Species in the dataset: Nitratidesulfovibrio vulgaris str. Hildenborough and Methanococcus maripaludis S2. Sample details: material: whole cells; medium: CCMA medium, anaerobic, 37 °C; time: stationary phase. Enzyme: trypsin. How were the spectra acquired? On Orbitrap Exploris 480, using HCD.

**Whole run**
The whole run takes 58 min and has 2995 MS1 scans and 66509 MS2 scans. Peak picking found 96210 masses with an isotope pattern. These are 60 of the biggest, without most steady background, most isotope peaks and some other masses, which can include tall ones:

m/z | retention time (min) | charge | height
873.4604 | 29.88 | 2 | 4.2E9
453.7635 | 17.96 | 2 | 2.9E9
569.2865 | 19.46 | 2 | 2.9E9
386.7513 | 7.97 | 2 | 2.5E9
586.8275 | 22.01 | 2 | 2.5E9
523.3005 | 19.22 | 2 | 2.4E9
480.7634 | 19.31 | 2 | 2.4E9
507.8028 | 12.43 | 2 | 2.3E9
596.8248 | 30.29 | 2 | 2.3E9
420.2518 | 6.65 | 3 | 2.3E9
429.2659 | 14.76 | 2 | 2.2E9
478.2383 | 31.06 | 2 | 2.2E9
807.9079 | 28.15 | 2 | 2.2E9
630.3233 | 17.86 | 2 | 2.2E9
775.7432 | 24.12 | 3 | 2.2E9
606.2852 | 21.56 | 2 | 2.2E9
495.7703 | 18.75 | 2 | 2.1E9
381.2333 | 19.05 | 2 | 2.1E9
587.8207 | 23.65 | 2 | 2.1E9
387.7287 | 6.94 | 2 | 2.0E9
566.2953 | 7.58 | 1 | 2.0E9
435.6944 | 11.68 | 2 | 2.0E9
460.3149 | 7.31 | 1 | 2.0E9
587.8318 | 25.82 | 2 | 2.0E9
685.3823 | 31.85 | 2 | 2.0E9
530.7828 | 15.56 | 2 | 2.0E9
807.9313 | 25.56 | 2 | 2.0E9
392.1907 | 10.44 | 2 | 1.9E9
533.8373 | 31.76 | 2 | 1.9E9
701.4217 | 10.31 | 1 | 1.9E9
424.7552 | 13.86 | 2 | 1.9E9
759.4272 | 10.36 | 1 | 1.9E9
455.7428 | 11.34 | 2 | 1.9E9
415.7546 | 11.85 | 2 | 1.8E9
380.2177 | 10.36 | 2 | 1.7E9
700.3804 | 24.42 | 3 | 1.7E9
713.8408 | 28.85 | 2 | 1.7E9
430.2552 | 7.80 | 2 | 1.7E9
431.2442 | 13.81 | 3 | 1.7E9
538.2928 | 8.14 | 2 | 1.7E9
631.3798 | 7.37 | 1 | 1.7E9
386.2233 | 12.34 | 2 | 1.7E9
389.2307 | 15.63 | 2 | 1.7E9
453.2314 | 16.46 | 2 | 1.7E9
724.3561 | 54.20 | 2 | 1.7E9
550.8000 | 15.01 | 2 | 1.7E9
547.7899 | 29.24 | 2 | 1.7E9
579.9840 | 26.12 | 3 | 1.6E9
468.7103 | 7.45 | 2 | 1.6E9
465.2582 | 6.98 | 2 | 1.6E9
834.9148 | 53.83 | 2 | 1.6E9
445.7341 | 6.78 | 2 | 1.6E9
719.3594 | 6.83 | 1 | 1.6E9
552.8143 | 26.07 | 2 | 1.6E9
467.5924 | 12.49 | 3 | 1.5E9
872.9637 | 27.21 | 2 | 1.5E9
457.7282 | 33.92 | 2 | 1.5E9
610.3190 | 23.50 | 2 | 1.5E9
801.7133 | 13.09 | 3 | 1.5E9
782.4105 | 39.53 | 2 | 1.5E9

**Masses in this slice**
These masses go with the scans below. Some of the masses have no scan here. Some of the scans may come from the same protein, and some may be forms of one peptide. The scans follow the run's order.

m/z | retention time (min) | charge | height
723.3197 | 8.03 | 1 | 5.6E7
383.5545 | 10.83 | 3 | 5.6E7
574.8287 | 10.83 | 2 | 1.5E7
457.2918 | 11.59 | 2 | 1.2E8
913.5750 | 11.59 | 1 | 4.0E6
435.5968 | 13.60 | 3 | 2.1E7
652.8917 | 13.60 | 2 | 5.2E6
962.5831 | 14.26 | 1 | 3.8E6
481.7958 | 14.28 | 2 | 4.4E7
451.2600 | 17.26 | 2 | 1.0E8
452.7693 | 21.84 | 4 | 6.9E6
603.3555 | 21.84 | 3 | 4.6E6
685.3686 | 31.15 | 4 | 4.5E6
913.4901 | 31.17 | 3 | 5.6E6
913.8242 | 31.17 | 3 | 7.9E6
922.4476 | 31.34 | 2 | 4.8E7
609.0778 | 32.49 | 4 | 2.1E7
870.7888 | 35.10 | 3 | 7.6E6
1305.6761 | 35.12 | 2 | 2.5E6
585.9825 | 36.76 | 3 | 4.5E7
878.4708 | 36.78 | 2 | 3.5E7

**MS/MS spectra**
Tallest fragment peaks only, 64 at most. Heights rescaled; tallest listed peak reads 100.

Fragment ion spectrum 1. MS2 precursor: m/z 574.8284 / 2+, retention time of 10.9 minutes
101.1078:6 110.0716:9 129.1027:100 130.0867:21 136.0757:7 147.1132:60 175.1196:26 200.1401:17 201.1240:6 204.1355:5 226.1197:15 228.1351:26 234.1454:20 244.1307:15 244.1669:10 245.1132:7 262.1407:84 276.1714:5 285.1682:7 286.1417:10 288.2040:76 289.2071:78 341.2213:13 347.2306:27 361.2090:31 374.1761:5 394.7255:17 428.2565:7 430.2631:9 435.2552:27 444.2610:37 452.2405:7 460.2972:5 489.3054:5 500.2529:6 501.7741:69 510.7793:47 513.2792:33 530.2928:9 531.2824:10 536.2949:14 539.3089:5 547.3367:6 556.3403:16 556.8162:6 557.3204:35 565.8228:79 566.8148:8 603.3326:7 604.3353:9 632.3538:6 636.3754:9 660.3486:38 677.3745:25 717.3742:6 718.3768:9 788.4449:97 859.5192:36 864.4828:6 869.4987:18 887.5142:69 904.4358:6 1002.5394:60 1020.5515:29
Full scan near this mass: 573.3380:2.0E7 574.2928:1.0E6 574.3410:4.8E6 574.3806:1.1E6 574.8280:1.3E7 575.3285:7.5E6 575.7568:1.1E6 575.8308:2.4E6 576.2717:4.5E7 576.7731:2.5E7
Ions assigned:
147.1132: y1
262.1407: y2
361.2090: y3
489.3054: y4
636.3754: y5
864.4828: y7
539.3089: y9^2
285.1682: b3
513.2792: b5
660.3486: b6
788.4449: b7
394.7255: b7^2
887.5142: b8
444.2610: b8^2
1002.5394: b9
501.7741: b9^2
129.1027: y1-H2O
130.0867: y1-NH3
244.1307: y2-H2O
245.1132: y2-NH3
869.4987: b8-H2O
435.2552: b8-H2O^2
632.3538: a6
859.5192: a8
565.8228: p-H2O^2
276.1714: internal FK
101.1078: Imm-K
Putative peptide: AGRVEFKVDK (prob. 0.99)
Protein: Large ribosomal subunit protein uL1 (rplA, Q727D0, Nitratidesulfovibrio vulgaris)

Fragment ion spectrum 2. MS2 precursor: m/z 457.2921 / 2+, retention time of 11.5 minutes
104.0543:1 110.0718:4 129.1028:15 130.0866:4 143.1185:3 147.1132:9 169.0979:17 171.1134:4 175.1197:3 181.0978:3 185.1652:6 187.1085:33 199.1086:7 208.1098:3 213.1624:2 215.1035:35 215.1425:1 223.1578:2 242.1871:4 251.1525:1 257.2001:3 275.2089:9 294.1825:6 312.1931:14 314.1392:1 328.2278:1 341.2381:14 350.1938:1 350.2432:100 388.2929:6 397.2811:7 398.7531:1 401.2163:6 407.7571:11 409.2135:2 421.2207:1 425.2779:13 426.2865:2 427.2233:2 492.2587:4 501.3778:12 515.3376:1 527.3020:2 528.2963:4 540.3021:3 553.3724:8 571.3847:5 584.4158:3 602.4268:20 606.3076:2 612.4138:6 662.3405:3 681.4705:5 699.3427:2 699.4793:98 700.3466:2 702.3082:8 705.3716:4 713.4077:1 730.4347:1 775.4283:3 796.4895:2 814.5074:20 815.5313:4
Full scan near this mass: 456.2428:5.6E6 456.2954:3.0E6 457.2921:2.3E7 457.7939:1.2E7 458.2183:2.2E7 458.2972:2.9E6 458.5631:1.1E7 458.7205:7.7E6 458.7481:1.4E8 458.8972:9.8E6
Ions assigned:
147.1132: y1
275.2089: y2
388.2929: y3
501.3778: y4
602.4268: y5
699.4793: y6
350.2432: y6^2
814.5074: y7
407.7571: y7^2
215.1035: b2
129.1028: y1-H2O
130.0866: y1-NH3
257.2001: y2-H2O
584.4158: y5-H2O
681.4705: y6-H2O
341.2381: y6-H2O^2
796.4895: y7-H2O
398.7531: y7-H2O^2
187.1085: a2
171.1134: internal PT-CO
181.0978: internal PT-H2O
199.1086: internal PT
242.1871: internal IK
294.1825: internal PTL-H2O
312.1931: internal PTL
425.2779: internal PTLI
427.2233: internal DPTL
553.3724: internal PTLIK
Putative peptide: VDPTLIKK (prob. 0.99)
Protein: Large ribosomal subunit protein uL1 (rplA, Q727D0, Nitratidesulfovibrio vulgaris)

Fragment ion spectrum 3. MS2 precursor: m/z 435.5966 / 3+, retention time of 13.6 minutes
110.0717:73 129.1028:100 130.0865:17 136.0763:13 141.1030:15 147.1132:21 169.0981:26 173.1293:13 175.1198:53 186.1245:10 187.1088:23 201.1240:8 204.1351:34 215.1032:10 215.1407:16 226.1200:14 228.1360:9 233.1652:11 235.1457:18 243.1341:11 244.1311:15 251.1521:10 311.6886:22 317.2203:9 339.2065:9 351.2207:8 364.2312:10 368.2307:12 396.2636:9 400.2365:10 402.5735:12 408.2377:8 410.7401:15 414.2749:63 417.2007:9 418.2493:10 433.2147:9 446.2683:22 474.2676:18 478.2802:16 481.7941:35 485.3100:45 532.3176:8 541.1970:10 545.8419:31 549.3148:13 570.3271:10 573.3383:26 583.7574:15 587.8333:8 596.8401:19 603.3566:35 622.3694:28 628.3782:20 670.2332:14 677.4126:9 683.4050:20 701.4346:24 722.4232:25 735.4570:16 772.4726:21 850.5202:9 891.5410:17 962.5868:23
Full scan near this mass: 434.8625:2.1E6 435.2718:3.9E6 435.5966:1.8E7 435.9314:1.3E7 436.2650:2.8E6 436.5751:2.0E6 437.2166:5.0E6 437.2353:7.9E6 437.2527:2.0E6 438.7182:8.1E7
Ions assigned:
147.1132: y1
204.1351: y2
317.2203: y3
414.2749: y4
485.3100: y5
622.3694: y6
311.6886: y6^2
735.4570: y7
368.2307: y7^2
891.5410: y9
962.5868: y10
481.7941: y10^2
545.8419: y11^2
364.2312: y11^3
603.3566: y12^2
402.5735: y12^3
215.1032: b2
570.3271: b6
683.4050: b7
410.7401: b8^2
129.1028: y1-H2O
130.0865: y1-NH3
186.1245: y2-H2O
396.2636: y4-H2O
187.1088: a2
141.1030: internal AP-CO
169.0981: internal AP
228.1360: internal AGV
244.1311: internal DK
251.1521: internal LH
339.2065: internal APLG
110.0717: Imm-H
Putative peptide: VDKAGVLHAPLGK (prob. 0.99)
Protein: Large ribosomal subunit protein uL1 (rplA, Q727D0, Nitratidesulfovibrio vulgaris)

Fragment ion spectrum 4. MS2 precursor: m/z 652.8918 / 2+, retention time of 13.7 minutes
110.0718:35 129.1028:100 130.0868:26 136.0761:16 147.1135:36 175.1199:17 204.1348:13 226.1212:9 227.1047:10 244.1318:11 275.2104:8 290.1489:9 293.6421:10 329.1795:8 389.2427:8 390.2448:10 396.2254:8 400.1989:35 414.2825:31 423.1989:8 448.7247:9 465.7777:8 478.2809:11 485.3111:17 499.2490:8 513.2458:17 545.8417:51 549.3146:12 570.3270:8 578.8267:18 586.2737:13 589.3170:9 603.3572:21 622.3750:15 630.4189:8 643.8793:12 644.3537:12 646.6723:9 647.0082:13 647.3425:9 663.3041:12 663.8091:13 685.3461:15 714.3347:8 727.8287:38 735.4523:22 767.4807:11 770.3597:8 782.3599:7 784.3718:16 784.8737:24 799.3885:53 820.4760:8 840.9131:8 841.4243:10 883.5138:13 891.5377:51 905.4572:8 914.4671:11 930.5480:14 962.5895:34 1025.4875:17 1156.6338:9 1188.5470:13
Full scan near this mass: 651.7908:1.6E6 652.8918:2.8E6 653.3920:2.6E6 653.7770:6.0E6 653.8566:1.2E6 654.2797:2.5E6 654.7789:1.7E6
Same neutral mass as scan 3, at another charge and at about the same time. Recurring here: that scan's y2, y5, y6, y7, y9, y10, y11^2 and y12^2.
Ions assigned:
147.1135: y1
204.1348: y2
485.3111: y5
622.3750: y6
735.4523: y7
891.5377: y9
962.5895: y10
545.8417: y11^2
603.3572: y12^2
570.3270: b6
820.4760: b8
129.1028: y1-H2O
130.0868: y1-NH3
396.2254: b4-H2O
643.8793: p-H2O^2
110.0718: Imm-H
Putative peptide: VDKAGVLHAPLGK (prob. 0.99)
Protein: Large ribosomal subunit protein uL1 (rplA, Q727D0, Nitratidesulfovibrio vulgaris)

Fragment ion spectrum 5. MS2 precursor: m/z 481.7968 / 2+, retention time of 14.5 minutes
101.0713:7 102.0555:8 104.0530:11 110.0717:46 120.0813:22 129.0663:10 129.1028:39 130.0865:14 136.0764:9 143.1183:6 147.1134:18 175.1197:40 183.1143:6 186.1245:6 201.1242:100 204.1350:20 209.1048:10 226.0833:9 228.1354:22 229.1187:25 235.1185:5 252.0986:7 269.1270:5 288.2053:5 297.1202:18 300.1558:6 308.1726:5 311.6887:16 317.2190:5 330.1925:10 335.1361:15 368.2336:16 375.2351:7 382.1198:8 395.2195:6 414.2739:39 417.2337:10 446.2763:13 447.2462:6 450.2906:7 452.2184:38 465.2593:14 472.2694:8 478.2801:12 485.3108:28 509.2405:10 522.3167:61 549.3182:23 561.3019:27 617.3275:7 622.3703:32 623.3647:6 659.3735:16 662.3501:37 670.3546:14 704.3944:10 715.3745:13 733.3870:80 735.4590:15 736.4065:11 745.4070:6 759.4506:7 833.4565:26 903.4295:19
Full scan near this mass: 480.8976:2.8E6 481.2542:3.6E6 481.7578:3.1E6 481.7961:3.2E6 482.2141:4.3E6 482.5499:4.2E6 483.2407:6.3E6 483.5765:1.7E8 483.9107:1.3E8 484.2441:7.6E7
Compared with scan 3, this peptide measures about 342.19 Da lighter. The peaks in common include that scan's y2, y3, y4, y5, y6, y6^2, y7 and y7^2. Shifted by that mass: scan 3's b6 to 228.1354 (b3 here).
Ions assigned:
147.1134: y1
204.1350: y2
317.2190: y3
414.2739: y4
485.3108: y5
622.3703: y6
311.6887: y6^2
735.4590: y7
368.2336: y7^2
446.2763: y9^2
129.0663: b2
228.1354: b3
478.2801: b5
549.3182: b6
759.4506: b8
129.1028: y1-H2O
130.0865: y1-NH3
186.1245: y2-H2O
101.0713: a2
110.0717: Imm-H
Putative peptide: AGVLHAPLGK (prob. 0.99)
Protein: Large ribosomal subunit protein uL1 (rplA, Q727D0, Nitratidesulfovibrio vulgaris)

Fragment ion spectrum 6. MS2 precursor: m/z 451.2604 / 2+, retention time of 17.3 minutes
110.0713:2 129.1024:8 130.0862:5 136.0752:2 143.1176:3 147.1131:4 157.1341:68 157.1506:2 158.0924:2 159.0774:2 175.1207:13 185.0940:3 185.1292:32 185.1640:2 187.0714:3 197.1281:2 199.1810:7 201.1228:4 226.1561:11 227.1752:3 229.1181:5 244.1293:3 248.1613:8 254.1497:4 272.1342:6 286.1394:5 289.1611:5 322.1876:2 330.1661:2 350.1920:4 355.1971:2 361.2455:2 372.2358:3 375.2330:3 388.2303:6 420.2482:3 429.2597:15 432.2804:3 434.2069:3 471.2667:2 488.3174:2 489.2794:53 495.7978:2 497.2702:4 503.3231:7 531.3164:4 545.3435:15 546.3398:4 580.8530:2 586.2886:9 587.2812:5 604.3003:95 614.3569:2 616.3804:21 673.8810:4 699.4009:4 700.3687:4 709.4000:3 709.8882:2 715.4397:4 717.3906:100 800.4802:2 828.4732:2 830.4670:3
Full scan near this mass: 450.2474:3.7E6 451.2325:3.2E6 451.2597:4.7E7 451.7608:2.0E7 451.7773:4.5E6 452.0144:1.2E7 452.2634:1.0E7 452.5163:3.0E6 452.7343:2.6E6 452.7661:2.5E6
Ions assigned:
175.1207: y1
289.1611: y2
388.2303: y3
489.2794: y4
604.3003: y5
717.3906: y6
830.4670: y7
185.1292: b2
158.0924: y1-NH3
272.1342: y2-NH3
471.2667: y4-H2O
586.2886: y5-H2O
587.2812: y5-NH3
700.3687: y6-NH3
350.1920: y6-H2O^2
709.4000: b7-H2O
157.1341: a2
199.1810: internal LI-CO
201.1228: internal TV
227.1752: internal LI
229.1181: internal ID
330.1661: internal IDT
Putative peptide: ALIDTVNR (prob. 0.99)
Protein: Large ribosomal subunit protein uL1 (rplA, Q727D0, Nitratidesulfovibrio vulgaris)

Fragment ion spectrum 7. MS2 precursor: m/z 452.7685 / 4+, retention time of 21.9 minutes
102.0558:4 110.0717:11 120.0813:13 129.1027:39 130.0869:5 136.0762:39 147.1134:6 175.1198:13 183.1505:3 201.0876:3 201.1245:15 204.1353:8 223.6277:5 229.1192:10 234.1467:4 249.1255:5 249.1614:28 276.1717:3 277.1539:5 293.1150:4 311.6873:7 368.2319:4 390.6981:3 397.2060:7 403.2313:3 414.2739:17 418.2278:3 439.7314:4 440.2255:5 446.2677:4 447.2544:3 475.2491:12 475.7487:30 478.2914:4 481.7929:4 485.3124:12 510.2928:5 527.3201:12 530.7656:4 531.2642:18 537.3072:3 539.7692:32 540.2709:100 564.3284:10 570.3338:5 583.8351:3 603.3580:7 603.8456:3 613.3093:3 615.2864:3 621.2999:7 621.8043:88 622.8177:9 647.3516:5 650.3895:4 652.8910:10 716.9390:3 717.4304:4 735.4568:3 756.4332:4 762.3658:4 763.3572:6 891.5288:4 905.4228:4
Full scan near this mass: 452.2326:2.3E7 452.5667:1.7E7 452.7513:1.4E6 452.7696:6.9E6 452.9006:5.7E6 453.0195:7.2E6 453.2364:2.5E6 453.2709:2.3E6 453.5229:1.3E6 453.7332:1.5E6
Compared with scan 4, this peptide measures about 503.28 Da heavier. Recurring here: that scan's y1, y2, y5 and y7.
Ions assigned:
147.1134: y1
204.1353: y2
414.2739: y4
485.3124: y5
311.6873: y6^2
735.4568: y7
368.2319: y7^2
481.7929: y10^2
652.8910: y13^2
716.9390: y14^2
478.2914: y14^3
527.3201: y15^3
570.3338: y16^3
229.1192: b2
603.3580: b5
537.3072: b10^2
129.1027: y1-H2O
130.0869: y1-NH3
201.1245: a2
102.0558: Imm-E
110.0717: Imm-H
120.0813: Imm-F
Putative peptide: VEFKVDKAGVLHAPLGK (prob. 0.99)
Protein: Large ribosomal subunit protein uL1 (rplA, Q727D0, Nitratidesulfovibrio vulgaris)

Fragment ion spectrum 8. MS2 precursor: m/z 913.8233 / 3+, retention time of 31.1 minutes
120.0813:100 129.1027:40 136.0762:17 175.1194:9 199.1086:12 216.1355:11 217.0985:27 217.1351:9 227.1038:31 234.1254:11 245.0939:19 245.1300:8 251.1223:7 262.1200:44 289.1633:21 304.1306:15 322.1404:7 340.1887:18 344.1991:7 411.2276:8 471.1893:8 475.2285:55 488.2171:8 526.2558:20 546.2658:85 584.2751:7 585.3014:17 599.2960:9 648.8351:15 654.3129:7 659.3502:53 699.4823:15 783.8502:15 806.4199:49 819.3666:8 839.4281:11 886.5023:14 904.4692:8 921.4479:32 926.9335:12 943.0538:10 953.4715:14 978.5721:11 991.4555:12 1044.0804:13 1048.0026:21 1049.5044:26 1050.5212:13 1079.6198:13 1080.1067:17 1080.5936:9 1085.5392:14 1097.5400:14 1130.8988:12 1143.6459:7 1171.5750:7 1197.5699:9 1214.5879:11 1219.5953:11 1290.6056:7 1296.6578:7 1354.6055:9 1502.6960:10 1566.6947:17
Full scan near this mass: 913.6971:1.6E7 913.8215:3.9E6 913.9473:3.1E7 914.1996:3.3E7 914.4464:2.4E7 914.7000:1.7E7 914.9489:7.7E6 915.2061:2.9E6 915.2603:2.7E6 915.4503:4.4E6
Ions assigned:
699.4823: y6
886.5023: y17^2
943.0538: y18^2
978.5721: y19^2
1044.0804: y20^2
1079.6198: y21^2
1143.6459: y22^2
322.1404: b3
1296.6578: b25^2
129.1027: y1-H2O
304.1306: b3-H2O
136.0762: Imm-Y
Putative peptide: GTYMQAMAISTTMGPGVKVDPTLIKK at M+1 (prob. 0.90)
Protein: Large ribosomal subunit protein uL1 (rplA, Q727D0, Nitratidesulfovibrio vulgaris)

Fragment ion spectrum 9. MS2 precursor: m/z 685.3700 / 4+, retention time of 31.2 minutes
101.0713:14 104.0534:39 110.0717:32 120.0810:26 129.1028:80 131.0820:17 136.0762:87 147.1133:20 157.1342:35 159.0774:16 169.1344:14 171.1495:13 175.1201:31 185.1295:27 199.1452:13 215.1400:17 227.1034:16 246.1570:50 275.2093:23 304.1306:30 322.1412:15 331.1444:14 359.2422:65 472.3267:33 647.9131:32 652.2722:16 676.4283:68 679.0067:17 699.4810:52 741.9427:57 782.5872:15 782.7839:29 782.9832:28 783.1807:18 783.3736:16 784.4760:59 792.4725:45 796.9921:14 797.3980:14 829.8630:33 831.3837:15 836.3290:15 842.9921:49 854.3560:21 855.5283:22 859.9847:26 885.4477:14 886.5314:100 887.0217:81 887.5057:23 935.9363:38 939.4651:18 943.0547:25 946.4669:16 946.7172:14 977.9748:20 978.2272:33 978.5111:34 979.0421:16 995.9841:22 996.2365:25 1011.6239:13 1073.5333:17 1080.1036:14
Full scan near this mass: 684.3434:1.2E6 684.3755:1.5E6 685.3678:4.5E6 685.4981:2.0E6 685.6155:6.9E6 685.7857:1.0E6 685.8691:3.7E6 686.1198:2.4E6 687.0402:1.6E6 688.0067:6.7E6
Compared with scan 2, the neutral mass is about 1824.88 Da heavier. The peaks in common include scan 2's y1, y2 and y6.
Ions assigned:
147.1133: y1
275.2093: y2
699.4810: y6
647.9131: y12^2
676.4283: y13^2
741.9427: y14^2
792.4725: y15^2
842.9921: y16^2
943.0547: y18^2
159.0774: b2
322.1412: b3
652.2722: b6
854.3560: b8
129.1028: y1-H2O
304.1306: b3-H2O
131.0820: a2
331.1444: internal MQA
101.0713: Imm-Q
104.0534: Imm-M
136.0762: Imm-Y
Putative peptide: GTYMQAMAISTTMGPGVKVDPTLIKK (prob. 0.90)
Protein: Large ribosomal subunit protein uL1 (rplA, Q727D0, Nitratidesulfovibrio vulgaris)

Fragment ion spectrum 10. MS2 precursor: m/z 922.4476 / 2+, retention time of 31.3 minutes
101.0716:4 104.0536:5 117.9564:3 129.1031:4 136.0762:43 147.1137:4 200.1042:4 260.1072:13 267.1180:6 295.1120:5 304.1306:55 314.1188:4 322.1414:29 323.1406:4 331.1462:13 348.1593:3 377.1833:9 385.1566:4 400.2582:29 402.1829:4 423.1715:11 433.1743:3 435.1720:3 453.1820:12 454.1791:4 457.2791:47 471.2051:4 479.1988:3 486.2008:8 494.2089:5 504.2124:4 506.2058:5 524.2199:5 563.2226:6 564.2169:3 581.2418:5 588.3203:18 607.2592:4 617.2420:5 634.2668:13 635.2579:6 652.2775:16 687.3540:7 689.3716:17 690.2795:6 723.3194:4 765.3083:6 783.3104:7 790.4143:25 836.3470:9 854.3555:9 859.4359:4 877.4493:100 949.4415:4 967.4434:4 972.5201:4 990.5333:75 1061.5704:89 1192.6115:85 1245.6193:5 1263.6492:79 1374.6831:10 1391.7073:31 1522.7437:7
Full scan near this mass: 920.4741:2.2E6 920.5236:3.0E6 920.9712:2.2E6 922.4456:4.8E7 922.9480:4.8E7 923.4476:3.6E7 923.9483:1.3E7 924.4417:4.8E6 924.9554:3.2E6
Relative to scan 9, the neutral mass is about 894.57 Da lighter. The peaks in common include scan 9's b3, b6, b8 and y1.
Ions assigned:
147.1137: y1
400.2582: y4
457.2791: y5
588.3203: y6
689.3716: y7
790.4143: y8
877.4493: y9
990.5333: y10
1061.5704: y11
1192.6115: y12
1263.6492: y13
1391.7073: y14
1522.7437: y15
322.1414: b3
453.1820: b4
581.2418: b5
652.2775: b6
854.3555: b8
967.4434: b9
129.1031: y1-H2O
859.4359: y9-H2O
972.5201: y10-H2O
1374.6831: y14-NH3
687.3540: y14-H2O^2
304.1306: b3-H2O
435.1720: b4-H2O
564.2169: b5-NH3
634.2668: b6-H2O
635.2579: b6-NH3
765.3083: b7-H2O
836.3470: b8-H2O
200.1042: internal QA
260.1072: internal MQ
267.1180: internal YM-CO
295.1120: internal YM
331.1462: internal MQA
402.1829: internal QAMA
423.1715: internal YMQ
494.2089: internal YMQA
524.2199: internal TYMQ
101.0716: Imm-Q
104.0536: Imm-M
136.0762: Imm-Y
Putative peptide: GTYMQAMAISTTMGPGVK (prob. 0.99)
Protein: Large ribosomal subunit protein uL1 (rplA, Q727D0, Nitratidesulfovibrio vulgaris)

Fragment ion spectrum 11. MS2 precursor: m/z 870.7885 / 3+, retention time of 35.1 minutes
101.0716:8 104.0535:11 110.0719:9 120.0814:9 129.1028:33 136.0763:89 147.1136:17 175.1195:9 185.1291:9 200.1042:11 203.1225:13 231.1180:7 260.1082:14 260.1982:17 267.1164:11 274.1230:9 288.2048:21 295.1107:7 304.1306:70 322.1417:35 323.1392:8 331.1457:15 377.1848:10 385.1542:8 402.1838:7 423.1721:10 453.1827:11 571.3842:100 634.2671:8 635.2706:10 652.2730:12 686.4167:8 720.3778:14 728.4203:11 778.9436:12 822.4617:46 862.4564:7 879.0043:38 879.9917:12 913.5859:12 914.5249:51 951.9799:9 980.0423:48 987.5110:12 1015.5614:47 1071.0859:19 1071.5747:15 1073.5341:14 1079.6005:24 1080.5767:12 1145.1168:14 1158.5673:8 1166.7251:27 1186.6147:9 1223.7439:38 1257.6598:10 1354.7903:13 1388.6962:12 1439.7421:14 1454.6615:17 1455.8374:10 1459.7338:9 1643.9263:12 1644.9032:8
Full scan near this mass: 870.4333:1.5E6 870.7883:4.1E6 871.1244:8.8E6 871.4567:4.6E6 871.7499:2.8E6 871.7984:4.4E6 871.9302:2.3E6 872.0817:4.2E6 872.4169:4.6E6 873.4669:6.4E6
Compared with scan 9, the neutral mass is about 128.11 Da lighter. The peaks in common include scan 9's b3, b6 and y1. Shifted by that mass, divided by the ion's charge: that scan's y6 to 571.3842 (y5 here), y15^2 to 728.4203 (y14^2 here), y16^2 to 778.9436 (y15^2 here), y18^2 to 879.0043 (y17^2 here).
Ions assigned:
147.1136: y1
260.1982: y2
571.3842: y5
686.4167: y6
913.5859: y8
1166.7251: y11
1223.7439: y12
1354.7903: y13
1455.8374: y14
728.4203: y14^2
778.9436: y15^2
1643.9263: y16
822.4617: y16^2
879.0043: y17^2
914.5249: y18^2
980.0423: y19^2
1015.5614: y20^2
1079.6005: y21^2
1145.1168: y22^2
322.1417: b3
453.1827: b4
652.2730: b6
129.1028: y1-H2O
1071.0859: y21-NH3^2
304.1306: b3-H2O
634.2671: b6-H2O
185.1291: internal AI
200.1042: internal QA
260.1082: internal MQ
267.1164: internal YM-CO
274.1230: internal AMA
295.1107: internal YM
331.1457: internal MQA
402.1838: internal QAMA
423.1721: internal YMQ
101.0716: Imm-Q
104.0535: Imm-M
136.0763: Imm-Y
Putative peptide: GTYMQAMAISTTMGPGVKVDPTLIK (prob. 0.99)
Protein: Large ribosomal subunit protein uL1 (rplA, Q727D0, Nitratidesulfovibrio vulgaris)

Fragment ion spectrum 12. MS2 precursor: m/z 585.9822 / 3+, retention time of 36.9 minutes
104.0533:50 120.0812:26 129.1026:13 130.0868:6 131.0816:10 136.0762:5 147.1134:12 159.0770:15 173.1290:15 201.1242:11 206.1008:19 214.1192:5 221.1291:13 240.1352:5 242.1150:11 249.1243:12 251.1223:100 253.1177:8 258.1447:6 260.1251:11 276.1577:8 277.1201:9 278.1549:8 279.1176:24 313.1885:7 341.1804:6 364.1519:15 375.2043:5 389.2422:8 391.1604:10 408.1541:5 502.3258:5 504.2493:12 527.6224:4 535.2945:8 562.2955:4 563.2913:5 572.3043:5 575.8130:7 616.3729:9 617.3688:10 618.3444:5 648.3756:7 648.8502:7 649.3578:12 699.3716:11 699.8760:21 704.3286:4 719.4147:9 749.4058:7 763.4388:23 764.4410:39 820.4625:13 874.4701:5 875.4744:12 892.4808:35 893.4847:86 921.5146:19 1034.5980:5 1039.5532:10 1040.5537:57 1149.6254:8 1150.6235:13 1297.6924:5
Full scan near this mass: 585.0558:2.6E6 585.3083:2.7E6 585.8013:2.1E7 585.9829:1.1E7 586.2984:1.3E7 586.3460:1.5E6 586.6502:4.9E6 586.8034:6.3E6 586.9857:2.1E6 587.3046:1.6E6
Ions assigned:
147.1134: y1
278.1549: y2
535.2945: y4
648.3756: y5
719.4147: y6
820.4625: y7
921.5146: y8
1034.5980: y9
1149.6254: y10
648.8502: y11^2
699.3716: y12^2
159.0770: b2
260.1251: b3
129.1026: y1-H2O
130.0868: y1-NH3
242.1150: b3-H2O
341.1804: b4-H2O
704.3286: b7-H2O
131.0816: a2
240.1352: internal GTV-H2O
258.1447: internal GTV
364.1519: internal TFD
104.0533: Imm-M
120.0812: Imm-F
Putative peptide: TGTVTFDITTAIKEMK (prob. 0.99)
Protein: Large ribosomal subunit protein uL1 (rplA, Q727D0, Nitratidesulfovibrio vulgaris)
Likely also present: MFEFNLIEK (2+, m/z 585.80): y2 276.1577, b2 279.1176, y3 389.2422, y4 502.3258, y5 616.3729, y6 763.4388, y7 892.4808, y8 1039.5532

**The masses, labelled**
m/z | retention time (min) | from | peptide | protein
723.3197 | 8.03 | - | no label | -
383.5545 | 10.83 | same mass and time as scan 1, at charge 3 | AGRVEFKVDK | rplA
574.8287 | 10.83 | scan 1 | AGRVEFKVDK | rplA
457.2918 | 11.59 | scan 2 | VDPTLIKK | rplA
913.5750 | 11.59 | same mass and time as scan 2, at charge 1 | VDPTLIKK | rplA
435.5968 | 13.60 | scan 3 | VDKAGVLHAPLGK | rplA
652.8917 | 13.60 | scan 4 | VDKAGVLHAPLGK | rplA
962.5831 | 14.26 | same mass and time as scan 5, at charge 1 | AGVLHAPLGK | rplA
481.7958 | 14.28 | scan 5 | AGVLHAPLGK | rplA
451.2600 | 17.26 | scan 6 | ALIDTVNR | rplA
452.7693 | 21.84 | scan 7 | VEFKVDKAGVLHAPLGK | rplA
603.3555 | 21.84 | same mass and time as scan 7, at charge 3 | VEFKVDKAGVLHAPLGK | rplA
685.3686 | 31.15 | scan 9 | GTYMQAMAISTTMGPGVKVDPTLIKK | rplA
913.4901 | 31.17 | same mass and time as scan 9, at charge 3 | GTYMQAMAISTTMGPGVKVDPTLIKK | rplA
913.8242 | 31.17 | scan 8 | GTYMQAMAISTTMGPGVKVDPTLIKK at M+1 | rplA
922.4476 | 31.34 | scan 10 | GTYMQAMAISTTMGPGVK | rplA
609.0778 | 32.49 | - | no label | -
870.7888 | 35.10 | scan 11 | GTYMQAMAISTTMGPGVKVDPTLIK | rplA
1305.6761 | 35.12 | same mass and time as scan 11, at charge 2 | GTYMQAMAISTTMGPGVKVDPTLIK | rplA
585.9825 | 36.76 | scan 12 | TGTVTFDITTAIKEMK | rplA
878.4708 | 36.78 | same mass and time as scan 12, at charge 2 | TGTVTFDITTAIKEMK | rplA

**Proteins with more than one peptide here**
- Scans 1, 2, 3, 4, 5, 6, 7, 8, 9, 10, 11 and 12: 10 peptides of Large ribosomal subunit protein uL1 (rplA, Q727D0, Nitratidesulfovibrio vulgaris). These scans cover residues 142-177, 191-198 and 206-231 of its 235 residues.